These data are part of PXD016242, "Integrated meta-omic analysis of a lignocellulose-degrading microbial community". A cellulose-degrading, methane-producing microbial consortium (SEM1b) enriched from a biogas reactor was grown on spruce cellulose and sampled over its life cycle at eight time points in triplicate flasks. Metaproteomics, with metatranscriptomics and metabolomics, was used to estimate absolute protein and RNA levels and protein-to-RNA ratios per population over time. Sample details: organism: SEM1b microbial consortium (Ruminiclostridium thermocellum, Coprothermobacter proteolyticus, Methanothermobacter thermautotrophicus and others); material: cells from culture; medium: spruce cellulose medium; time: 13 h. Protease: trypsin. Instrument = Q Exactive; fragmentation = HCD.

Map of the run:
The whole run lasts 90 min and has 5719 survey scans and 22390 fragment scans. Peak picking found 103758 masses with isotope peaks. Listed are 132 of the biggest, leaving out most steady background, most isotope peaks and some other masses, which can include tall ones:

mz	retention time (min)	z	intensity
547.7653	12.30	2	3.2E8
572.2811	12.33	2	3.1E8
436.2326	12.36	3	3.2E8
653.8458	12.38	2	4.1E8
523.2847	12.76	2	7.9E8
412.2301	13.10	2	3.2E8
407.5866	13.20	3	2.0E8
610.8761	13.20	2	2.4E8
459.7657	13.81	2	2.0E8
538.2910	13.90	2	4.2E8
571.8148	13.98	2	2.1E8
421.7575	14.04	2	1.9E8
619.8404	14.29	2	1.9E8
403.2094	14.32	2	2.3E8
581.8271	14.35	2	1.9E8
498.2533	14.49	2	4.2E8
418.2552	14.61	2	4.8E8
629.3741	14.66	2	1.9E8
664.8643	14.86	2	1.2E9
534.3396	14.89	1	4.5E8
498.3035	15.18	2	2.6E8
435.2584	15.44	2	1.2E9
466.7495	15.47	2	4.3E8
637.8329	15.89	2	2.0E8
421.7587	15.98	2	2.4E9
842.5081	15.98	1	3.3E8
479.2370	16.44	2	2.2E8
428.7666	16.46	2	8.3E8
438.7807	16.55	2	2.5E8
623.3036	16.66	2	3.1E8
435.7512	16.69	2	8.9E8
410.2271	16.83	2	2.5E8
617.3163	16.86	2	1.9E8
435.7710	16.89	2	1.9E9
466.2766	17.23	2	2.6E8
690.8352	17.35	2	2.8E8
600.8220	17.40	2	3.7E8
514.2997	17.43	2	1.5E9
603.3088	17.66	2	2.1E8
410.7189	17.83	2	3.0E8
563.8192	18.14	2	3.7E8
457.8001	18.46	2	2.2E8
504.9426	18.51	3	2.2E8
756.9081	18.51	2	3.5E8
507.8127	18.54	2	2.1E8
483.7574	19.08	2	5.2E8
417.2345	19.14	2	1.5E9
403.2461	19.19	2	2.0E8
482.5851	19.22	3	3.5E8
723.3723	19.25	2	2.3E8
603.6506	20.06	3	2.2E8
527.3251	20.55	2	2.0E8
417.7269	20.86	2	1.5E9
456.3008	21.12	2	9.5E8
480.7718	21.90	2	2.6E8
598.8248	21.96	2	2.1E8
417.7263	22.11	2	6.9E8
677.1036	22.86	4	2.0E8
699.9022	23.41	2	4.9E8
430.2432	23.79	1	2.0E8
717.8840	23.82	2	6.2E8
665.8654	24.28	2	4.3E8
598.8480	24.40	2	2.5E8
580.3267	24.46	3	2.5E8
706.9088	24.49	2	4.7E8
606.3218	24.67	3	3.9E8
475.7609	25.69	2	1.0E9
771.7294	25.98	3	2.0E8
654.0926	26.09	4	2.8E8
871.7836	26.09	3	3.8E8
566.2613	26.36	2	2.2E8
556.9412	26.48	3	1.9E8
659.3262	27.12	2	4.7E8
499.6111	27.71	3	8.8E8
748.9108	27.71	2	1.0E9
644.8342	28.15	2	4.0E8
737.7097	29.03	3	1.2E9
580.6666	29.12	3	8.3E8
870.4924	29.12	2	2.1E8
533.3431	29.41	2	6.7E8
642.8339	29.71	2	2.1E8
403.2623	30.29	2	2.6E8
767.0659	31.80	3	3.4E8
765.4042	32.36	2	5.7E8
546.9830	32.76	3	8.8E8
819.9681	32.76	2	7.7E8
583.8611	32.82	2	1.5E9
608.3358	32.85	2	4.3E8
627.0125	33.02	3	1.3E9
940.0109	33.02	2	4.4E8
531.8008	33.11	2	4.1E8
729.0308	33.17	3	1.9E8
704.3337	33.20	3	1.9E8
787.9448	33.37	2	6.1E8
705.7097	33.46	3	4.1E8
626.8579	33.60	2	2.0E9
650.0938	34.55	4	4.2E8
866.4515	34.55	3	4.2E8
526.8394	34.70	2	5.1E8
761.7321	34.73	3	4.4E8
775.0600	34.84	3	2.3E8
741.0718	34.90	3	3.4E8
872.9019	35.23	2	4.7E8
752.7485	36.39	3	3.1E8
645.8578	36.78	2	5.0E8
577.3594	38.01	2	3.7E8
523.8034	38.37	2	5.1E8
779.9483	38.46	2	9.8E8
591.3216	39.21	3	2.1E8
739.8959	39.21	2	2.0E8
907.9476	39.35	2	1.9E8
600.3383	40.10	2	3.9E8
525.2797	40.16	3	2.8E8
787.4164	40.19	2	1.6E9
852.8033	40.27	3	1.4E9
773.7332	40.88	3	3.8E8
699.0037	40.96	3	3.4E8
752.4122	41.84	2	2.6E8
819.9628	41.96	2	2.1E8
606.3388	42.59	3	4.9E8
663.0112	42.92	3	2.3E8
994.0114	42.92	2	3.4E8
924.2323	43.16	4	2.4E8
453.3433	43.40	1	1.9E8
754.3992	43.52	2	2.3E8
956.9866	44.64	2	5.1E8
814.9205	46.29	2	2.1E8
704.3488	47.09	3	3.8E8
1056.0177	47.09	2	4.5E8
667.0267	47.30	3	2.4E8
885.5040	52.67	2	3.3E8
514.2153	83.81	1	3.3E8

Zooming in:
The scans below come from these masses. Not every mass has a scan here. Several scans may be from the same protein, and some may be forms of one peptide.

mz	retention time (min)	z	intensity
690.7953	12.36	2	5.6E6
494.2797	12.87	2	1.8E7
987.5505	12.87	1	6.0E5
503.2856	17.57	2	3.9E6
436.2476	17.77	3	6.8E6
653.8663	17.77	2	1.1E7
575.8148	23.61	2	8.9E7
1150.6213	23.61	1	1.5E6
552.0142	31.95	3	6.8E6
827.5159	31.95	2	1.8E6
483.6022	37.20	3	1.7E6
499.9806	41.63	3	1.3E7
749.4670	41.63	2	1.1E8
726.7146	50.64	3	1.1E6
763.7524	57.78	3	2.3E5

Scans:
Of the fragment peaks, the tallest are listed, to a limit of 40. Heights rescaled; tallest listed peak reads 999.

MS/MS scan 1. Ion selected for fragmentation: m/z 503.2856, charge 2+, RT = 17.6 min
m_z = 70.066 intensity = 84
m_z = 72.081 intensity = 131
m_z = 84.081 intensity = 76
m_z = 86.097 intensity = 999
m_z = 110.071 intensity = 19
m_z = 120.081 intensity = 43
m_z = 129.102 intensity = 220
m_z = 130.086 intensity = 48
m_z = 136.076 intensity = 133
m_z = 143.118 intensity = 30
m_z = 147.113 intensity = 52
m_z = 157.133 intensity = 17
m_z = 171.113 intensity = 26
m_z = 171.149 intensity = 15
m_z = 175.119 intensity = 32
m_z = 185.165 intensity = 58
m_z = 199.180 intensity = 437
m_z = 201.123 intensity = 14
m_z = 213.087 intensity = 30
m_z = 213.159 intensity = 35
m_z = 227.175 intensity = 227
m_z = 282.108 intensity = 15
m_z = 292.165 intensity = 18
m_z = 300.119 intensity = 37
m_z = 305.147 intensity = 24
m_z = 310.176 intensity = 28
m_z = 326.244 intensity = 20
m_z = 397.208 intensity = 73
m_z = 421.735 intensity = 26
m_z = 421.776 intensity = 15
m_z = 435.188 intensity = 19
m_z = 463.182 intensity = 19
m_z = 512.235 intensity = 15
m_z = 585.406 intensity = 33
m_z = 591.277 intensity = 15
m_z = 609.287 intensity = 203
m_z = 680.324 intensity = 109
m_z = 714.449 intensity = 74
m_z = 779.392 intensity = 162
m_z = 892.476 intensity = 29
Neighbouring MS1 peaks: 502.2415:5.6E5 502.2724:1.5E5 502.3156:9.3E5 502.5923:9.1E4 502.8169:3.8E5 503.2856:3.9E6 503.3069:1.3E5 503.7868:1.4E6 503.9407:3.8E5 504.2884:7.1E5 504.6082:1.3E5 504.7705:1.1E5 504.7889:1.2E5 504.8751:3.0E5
Leading candidate: ILVAPDSYK, 0.99
Assignments:
70.066: immonium P
72.081: immonium V
84.081: immonium K-NH3
86.097: immonium L/I
129.102: y1-H2O
130.086: y1-NH3
136.076: immonium Y
143.118: int VA-CO
147.113: y1
171.113: int VA
185.165: int LV-CO
199.180: a2
213.087: int PD
213.159: int LV
227.175: b2
282.108: int PDS-H2O
292.165: y2-H2O
300.119: int PDS
305.147: y5++
310.176: y2
326.244: b3
397.208: y3
463.182: int PDSY
512.235: y4
591.277: y5-H2O
609.287: y5
680.324: y6
779.392: y7
892.476: y8

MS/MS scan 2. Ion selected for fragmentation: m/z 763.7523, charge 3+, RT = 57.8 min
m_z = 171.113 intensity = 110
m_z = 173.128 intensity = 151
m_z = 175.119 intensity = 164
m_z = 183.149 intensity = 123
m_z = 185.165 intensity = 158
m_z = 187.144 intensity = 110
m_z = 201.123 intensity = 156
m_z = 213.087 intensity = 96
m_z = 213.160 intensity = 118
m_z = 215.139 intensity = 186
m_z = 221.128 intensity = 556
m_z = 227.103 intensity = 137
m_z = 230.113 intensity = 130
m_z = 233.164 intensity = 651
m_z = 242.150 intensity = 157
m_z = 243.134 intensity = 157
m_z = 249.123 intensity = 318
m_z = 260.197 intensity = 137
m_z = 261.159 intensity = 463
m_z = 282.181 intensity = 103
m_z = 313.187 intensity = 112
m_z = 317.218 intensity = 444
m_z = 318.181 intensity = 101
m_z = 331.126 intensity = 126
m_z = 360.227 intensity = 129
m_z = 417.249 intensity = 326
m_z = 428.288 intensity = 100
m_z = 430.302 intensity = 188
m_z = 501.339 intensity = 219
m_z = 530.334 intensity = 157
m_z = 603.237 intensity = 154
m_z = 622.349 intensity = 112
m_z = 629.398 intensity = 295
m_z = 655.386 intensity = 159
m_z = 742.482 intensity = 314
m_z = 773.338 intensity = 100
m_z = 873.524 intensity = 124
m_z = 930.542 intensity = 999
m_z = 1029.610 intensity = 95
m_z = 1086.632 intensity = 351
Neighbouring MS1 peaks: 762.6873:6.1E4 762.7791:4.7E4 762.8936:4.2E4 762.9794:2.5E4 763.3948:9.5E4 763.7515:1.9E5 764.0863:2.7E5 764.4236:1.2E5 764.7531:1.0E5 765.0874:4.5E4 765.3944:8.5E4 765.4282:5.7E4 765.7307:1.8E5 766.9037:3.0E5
Leading candidate: FIVGIGGSATNDAGVGMLQALGIK, 0.90
Assignments:
171.113: int GI
185.165: int IV-CO
213.160: int IV
233.164: a2
242.150: int LQ
260.197: y2
261.159: b2
313.187: int LQA
317.218: y3
331.126: int TND
360.227: b3
417.249: b4
430.302: y4
501.339: y5
530.334: b5
629.398: y6
742.482: y7
873.524: y8
930.542: y9
1029.610: y10
1086.632: y11

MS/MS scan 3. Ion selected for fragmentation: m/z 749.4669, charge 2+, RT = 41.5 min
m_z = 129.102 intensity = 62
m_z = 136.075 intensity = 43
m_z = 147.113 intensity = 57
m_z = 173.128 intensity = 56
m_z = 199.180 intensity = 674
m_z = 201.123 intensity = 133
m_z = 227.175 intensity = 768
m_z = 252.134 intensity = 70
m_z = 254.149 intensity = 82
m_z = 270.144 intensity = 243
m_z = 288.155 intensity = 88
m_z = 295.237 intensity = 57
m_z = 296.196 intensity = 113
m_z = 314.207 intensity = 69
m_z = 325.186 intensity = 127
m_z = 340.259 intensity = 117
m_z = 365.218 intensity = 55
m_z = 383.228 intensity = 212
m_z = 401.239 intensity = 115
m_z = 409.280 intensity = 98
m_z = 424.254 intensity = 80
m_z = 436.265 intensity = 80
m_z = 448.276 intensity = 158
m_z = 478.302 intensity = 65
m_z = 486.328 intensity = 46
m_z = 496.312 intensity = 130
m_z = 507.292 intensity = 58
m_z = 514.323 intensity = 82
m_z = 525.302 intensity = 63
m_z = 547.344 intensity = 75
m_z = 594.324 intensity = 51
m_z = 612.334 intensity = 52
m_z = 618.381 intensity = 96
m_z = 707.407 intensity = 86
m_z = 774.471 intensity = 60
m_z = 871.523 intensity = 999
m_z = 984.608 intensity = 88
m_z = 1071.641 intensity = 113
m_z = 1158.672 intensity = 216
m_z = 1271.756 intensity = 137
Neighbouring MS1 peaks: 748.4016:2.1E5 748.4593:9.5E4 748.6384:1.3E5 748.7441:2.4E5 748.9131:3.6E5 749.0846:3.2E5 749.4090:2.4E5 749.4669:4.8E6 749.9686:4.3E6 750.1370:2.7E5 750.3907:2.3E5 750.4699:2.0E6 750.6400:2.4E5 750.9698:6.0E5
Leading candidate: ILLSSLPGVAVTSIK, 0.99
Assignments:
129.102: y1-H2O
147.113: y1
173.128: int LS-CO
199.180: a2
201.123: int LS
227.175: b2
254.149: int PGV
270.144: int LSS-H2O
288.155: int LSS
296.196: int LLS-H2O
314.207: int LLS
325.186: int PGVA
340.259: b3
401.239: int LLSS
409.280: b4-H2O
424.254: int PGVAV
436.265: y9++
448.276: y4
486.328: a5
496.312: b5-H2O
514.323: b5
525.302: int PGVAVT
547.344: y5
618.381: y6
774.471: y8
871.523: y9
984.608: y10
1071.641: y11
1158.672: y12
1271.756: y13

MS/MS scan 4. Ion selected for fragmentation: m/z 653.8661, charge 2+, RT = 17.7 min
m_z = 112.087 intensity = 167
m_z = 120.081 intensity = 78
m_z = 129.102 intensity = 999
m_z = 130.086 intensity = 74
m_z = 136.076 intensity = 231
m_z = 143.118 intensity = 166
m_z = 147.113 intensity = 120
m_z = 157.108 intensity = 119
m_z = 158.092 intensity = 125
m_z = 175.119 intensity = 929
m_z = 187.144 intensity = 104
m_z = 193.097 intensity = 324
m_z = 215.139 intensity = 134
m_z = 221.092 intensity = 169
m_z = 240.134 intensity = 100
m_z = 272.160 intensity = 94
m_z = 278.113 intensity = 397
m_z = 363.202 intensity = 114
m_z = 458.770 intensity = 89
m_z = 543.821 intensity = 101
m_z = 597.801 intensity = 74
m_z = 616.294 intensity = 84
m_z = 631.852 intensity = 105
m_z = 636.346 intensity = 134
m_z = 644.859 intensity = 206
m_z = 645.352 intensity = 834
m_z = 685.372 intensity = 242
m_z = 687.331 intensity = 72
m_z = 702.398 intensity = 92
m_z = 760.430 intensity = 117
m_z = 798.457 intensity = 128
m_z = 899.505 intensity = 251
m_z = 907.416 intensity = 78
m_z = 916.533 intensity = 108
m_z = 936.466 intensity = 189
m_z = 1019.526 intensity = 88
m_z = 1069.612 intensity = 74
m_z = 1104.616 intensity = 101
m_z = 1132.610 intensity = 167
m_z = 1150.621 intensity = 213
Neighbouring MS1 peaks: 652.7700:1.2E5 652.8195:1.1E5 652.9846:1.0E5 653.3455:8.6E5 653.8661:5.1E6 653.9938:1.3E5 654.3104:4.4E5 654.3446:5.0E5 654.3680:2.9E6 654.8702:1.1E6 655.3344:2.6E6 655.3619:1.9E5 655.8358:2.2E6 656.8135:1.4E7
Leading candidate: GYGITLGNSLRR, 0.85; else none of these, 0.15
Assignments:
112.087: immonium R-NH3
136.076: immonium Y
157.108: y1-H2O
158.092: y1-NH3
175.119: y1
187.144: int IT-CO
193.097: a2
215.139: int IT
221.092: b2
272.160: int GIT
278.113: b3
458.770: y8++
543.821: y10++
644.859: prec-H2O++
645.352: prec-NH3++
685.372: y6-NH3
702.398: y6
798.457: y7-NH3
899.505: y8-NH3
916.533: y8
1069.612: y10-NH3
1104.616: a11
1132.610: b11

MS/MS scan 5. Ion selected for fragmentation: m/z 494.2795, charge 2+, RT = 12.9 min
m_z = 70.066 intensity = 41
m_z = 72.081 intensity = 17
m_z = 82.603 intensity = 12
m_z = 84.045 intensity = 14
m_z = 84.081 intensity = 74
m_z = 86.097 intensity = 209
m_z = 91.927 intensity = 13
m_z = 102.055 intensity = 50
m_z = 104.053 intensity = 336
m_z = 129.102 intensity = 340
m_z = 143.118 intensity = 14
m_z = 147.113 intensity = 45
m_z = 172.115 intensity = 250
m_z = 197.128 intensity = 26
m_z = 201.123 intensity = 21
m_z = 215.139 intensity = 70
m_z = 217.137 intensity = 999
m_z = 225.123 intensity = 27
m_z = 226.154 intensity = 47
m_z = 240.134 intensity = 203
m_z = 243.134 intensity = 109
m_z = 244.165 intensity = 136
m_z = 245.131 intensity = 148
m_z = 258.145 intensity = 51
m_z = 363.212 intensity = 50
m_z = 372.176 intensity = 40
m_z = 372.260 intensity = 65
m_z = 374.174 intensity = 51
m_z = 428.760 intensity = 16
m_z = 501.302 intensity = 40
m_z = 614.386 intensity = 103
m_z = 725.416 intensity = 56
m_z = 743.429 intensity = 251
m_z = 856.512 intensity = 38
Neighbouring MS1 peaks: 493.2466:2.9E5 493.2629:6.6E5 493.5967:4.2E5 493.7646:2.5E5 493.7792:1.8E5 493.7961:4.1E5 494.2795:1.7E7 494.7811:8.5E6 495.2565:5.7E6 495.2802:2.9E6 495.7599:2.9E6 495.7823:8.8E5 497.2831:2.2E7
Leading candidate: MIEIEKPK, 0.99
Assignments:
70.066: immonium P
84.045: immonium E-H2O
84.081: immonium K-NH3
86.097: immonium L/I
102.055: immonium E
104.053: immonium M
129.102: y1-H2O
147.113: y1
215.139: int IE-CO
217.137: a2
225.123: int IE-H2O
226.154: y2-H2O
240.134: int EK-H2O
243.134: int IE
244.165: y2
245.131: b2
258.145: int EK
363.212: y6-H2O++
372.176: int EIE
372.260: y3
374.174: b3
428.760: y7++
501.302: y4
614.386: y5
725.416: y6-H2O
743.429: y6
856.512: y7

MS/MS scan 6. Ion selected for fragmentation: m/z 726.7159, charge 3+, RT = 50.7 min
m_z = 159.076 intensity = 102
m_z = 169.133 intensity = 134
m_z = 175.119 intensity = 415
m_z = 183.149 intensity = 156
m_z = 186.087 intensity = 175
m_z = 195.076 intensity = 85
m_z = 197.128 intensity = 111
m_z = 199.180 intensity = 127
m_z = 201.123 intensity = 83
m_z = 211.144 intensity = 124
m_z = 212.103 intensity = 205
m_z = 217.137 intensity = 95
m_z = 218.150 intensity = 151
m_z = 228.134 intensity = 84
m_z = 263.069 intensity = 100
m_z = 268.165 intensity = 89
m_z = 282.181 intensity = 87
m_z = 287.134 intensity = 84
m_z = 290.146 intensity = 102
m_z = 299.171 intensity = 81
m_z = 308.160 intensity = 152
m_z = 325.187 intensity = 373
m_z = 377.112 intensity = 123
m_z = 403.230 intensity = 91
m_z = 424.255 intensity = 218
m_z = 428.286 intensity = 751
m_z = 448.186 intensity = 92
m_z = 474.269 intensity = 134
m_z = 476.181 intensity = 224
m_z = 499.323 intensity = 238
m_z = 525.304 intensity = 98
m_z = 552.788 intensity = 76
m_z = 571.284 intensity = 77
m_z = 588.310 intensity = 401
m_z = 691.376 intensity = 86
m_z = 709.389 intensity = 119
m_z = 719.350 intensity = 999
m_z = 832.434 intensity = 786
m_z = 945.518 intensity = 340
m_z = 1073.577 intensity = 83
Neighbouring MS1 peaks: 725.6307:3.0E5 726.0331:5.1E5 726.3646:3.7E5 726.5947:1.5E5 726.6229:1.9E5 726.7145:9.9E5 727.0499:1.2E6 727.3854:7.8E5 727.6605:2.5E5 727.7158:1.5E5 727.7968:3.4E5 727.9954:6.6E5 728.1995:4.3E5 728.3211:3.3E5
Leading candidate: NPLVTTTYGTGQLIMNALDR, 0.99
Assignments:
159.076: int GT
175.119: y1
183.149: int PL-CO
186.087: int GQ
195.076: b2-NH3
201.123: int VT
211.144: int PL
212.103: b2
287.134: int TGQ
290.146: y2
299.171: int GQL
308.160: b3-NH3
325.187: b3
403.230: y3
424.255: b4
474.269: y4
525.304: b5
571.284: y5-NH3
588.310: y5
709.389: b7-H2O
719.350: y6
832.434: y7
945.518: y8
1073.577: y9

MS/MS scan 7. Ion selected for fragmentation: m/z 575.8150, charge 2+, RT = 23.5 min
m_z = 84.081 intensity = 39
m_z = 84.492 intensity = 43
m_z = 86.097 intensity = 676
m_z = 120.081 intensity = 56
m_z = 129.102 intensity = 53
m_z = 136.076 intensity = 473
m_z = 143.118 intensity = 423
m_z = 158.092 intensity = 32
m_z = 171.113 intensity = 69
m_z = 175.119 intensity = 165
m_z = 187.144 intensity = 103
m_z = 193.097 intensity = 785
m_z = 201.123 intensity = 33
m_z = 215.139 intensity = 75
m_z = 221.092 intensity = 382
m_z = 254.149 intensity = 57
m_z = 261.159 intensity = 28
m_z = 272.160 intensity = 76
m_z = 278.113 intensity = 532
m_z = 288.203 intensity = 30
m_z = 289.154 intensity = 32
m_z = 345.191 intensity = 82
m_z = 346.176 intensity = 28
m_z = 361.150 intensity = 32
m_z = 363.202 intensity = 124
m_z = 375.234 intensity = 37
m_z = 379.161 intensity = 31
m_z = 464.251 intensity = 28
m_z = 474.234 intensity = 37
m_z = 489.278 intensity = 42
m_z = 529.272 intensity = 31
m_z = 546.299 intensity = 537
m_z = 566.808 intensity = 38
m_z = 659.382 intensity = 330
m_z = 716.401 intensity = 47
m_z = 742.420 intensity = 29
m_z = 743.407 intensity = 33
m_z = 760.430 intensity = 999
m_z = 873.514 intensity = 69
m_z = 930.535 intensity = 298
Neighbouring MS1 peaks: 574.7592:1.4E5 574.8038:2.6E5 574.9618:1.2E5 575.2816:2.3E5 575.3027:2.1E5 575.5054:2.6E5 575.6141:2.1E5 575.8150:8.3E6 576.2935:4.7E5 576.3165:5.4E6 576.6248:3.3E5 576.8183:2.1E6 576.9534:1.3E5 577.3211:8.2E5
Relative to scan 4, this peptide measures about 156.10 Da lighter. Recurring here: that scan's b2, b3 and y1. Moved by the same mass: that scan's y6 to 546.299 (y5 here), y8 to 760.430 (y7 here).
Leading candidate: GYGITLGNSLR, 0.99
Assignments:
86.097: immonium L/I
136.076: immonium Y
143.118: int GI-CO
158.092: y1-NH3
171.113: int GI
175.119: y1
187.144: int IT-CO
193.097: a2
201.123: int SL
215.139: int IT
221.092: b2
254.149: int GIT-H2O
272.160: int GIT
278.113: b3
288.203: y2
375.234: y3
474.234: b5-H2O
489.278: y4
529.272: y5-NH3
546.299: y5
566.808: prec-H2O++
659.382: y6
742.420: y7-H2O
743.407: y7-NH3
760.430: y7
873.514: y8
930.535: y9

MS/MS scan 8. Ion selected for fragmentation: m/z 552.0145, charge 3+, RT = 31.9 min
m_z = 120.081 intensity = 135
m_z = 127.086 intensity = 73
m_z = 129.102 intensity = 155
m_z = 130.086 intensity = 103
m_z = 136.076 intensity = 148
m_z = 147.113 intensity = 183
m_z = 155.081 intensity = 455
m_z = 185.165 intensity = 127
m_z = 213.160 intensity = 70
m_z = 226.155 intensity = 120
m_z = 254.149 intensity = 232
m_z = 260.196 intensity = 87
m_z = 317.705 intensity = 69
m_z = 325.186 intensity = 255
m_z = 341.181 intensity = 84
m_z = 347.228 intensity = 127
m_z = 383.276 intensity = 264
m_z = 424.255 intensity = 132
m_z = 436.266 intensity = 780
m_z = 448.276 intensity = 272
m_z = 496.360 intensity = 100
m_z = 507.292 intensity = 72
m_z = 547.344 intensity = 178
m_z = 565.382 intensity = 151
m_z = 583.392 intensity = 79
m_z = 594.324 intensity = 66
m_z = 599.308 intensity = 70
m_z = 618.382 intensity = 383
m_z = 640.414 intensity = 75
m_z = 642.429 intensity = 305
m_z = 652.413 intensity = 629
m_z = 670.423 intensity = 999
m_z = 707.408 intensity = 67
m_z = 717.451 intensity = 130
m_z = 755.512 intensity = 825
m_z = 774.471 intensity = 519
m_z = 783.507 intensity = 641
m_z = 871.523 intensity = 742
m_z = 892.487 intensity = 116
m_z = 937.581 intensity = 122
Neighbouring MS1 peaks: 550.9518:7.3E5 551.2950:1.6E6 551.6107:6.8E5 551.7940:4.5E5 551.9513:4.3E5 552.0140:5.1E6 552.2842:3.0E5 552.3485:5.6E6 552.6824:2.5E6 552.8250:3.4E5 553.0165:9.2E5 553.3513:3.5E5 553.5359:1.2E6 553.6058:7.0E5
Compared with scan 3, the neutral mass is about 156.10 Da heavier. Shared peaks include scan 3's y1, y4, y5, y6, y8, y9 and y9++. Shifted by that mass: that scan's b2 to 383.276 (b3 here), b3 to 496.360 (b4 here), b5 to 670.423 (b6 here).
Leading candidate: RILLSSLPGVAVTSIK, 0.99
Assignments:
127.086: b2-NH3++
129.102: y1-H2O
130.086: y1-NH3
147.113: y1
155.081: int PG
254.149: int PGV
260.196: y2
325.186: int PGVA
347.228: y3
383.276: b3
424.255: int PGVAV
436.266: y9++
448.276: y4
496.360: b4
547.344: y5
565.382: b5-H2O
583.392: b5
618.382: y6
642.429: a6
652.413: b6-H2O
670.423: b6
717.451: y7
755.512: a7
774.471: y8
783.507: b7
871.523: y9
937.581: b9

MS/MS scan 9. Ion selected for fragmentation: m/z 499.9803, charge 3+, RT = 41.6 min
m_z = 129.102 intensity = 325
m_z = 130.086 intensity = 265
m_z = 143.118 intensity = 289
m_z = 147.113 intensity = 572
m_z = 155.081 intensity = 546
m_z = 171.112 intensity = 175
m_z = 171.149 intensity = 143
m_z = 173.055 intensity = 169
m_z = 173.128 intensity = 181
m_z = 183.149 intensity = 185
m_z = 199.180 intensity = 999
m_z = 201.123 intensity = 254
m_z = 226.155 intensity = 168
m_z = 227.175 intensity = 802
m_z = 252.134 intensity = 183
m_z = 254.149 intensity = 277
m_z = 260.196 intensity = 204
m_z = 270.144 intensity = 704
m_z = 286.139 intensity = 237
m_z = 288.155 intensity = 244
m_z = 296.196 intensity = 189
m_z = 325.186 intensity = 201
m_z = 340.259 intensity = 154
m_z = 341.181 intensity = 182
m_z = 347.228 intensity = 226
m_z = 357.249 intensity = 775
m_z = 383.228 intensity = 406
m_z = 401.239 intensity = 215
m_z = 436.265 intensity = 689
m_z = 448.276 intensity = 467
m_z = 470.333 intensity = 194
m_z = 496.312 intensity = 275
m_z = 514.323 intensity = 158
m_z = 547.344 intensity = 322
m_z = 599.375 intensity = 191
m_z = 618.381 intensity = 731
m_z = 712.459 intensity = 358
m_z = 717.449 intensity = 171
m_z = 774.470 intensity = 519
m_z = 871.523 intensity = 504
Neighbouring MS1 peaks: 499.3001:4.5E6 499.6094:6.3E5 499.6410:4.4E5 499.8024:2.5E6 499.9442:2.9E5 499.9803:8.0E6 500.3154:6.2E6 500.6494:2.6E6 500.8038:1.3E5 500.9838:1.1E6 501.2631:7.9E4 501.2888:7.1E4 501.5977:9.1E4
The same neutral mass as scan 3, in a different charge state and at about the same time. The peaks in common include that scan's b5, y1, y4, y5, y6, y8, y9 and y9++.
Leading candidate: ILLSSLPGVAVTSIK, 0.99
Assignments:
129.102: y1-H2O
130.086: y1-NH3
143.118: int VA-CO
147.113: y1
155.081: int PG
171.112: int VA
173.128: int LS-CO
199.180: a2
201.123: int LS
227.175: b2
254.149: int PGV
260.196: y2
270.144: int LSS-H2O
288.155: int LSS
325.186: int PGVA
340.259: b3
347.228: y3
401.239: int LLSS
436.265: y9++
448.276: y4
496.312: b5-H2O
514.323: b5
547.344: y5
618.381: y6
717.449: y7
774.470: y8
871.523: y9

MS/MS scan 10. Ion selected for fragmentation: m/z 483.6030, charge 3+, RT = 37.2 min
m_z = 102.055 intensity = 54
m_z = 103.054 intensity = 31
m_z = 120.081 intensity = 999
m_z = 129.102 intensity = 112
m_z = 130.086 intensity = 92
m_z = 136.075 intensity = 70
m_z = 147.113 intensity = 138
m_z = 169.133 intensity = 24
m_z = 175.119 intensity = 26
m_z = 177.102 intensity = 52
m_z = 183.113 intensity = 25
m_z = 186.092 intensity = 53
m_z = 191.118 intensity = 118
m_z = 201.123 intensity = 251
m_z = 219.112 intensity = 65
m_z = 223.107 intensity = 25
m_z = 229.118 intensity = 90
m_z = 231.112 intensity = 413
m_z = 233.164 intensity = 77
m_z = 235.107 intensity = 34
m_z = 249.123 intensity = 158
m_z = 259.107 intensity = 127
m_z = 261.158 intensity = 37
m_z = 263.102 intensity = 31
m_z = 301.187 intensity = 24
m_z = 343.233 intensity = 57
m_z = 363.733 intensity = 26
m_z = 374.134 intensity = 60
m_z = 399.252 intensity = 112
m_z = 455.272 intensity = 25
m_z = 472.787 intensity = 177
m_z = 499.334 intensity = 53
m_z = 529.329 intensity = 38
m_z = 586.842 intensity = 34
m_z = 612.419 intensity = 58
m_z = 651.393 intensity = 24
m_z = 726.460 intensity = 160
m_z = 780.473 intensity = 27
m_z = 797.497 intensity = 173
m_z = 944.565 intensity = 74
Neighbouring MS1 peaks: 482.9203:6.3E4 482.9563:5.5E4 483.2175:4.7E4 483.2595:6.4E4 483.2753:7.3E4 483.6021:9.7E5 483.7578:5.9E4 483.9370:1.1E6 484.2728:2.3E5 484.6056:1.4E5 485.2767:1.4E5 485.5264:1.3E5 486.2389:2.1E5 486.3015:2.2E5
Leading candidate: EFDLFANLRPVK, 0.99
Assignments:
102.055: a1
120.081: immonium F
129.102: y1-H2O
130.086: y1-NH3
147.113: y1
191.118: int FA-CO
201.123: int DL-CO
219.112: int FA
229.118: int DL
233.164: int LF-CO
235.107: int FD-CO
249.123: a2
259.107: b2-H2O
261.158: int LF
263.102: int FD
343.233: y3
363.733: y6++
374.134: b3-H2O
399.252: y7++
455.272: int ANLR
472.787: y8++
499.334: y4
529.329: y9++
586.842: y10++
612.419: y5
726.460: y6
780.473: y7-NH3
797.497: y7
944.565: y8

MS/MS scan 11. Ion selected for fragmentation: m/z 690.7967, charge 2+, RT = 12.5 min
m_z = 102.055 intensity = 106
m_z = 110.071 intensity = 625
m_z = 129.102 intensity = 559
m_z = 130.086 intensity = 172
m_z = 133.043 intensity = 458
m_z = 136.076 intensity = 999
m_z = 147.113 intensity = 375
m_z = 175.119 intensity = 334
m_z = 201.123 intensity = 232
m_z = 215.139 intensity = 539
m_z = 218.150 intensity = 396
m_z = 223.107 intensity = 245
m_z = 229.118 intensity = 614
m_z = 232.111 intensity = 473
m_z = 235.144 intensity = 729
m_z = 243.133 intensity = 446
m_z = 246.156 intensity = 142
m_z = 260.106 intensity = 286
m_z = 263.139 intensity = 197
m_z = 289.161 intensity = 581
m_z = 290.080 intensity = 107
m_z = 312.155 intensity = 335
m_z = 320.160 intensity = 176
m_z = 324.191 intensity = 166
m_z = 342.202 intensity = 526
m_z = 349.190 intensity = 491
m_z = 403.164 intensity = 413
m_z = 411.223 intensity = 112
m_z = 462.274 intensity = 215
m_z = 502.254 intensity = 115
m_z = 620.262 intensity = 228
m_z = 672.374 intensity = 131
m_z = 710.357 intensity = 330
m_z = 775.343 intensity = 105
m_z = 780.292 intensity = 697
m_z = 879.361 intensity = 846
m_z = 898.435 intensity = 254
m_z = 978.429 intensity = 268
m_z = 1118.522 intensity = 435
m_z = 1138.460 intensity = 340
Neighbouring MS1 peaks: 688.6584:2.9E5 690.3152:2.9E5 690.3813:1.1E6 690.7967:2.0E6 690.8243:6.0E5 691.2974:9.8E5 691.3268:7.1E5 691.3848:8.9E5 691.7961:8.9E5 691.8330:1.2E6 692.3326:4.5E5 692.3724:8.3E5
Leading candidate: IEC(cam)VVC(cam)SEDNR, 0.99
Assignments:
102.055: immonium E
133.043: immonium C(cam)
175.119: y1
215.139: a2
243.133: b2
289.161: y2
403.164: b3
620.262: y5
780.292: y6
879.361: y7
978.429: y8
1138.460: y9

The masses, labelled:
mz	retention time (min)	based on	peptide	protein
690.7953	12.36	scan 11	IEC(cam)VVC(cam)SEDNR	rpoA
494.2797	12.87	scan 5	MIEIEKPK	rpoA
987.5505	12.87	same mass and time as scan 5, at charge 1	MIEIEKPK	rpoA
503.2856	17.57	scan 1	ILVAPDSYK	Glycerate kinase (B5Y735)
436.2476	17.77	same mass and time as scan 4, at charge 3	GYGITLGNSLRR	rpoA
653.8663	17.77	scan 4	GYGITLGNSLRR	rpoA
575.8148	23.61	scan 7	GYGITLGNSLR	rpoA
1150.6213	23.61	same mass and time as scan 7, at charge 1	GYGITLGNSLR	rpoA
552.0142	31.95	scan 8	RILLSSLPGVAVTSIK	rpoA
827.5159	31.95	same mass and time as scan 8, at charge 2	RILLSSLPGVAVTSIK	rpoA
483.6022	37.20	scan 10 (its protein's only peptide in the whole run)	EFDLFANLRPVK	leuB (rests on one peptide)
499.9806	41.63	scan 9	ILLSSLPGVAVTSIK	rpoA
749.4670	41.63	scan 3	ILLSSLPGVAVTSIK	rpoA
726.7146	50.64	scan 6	NPLVTTTYGTGQLIMNALDR	Glycerate kinase (B5Y735)
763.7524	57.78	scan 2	FIVGIGGSATNDAGVGMLQALGIK	Glycerate kinase (B5Y735)

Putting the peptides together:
- Scans 1, 2 and 6: 3 peptides of Glycerate kinase (COPRO5265_0213, B5Y735, Coprothermobacter proteolyticus). These scans cover residues 3-11, 105-124 and 129-152 of its 381 residues.
- Scans 3, 4, 5, 7, 8, 9 and 11: 6 peptides of DNA-directed RNA polymerase subunit alpha (rpoA, A3DJK1, Acetivibrio thermocellus). These scans cover residues 1-19 and 31-57 of its 315 residues.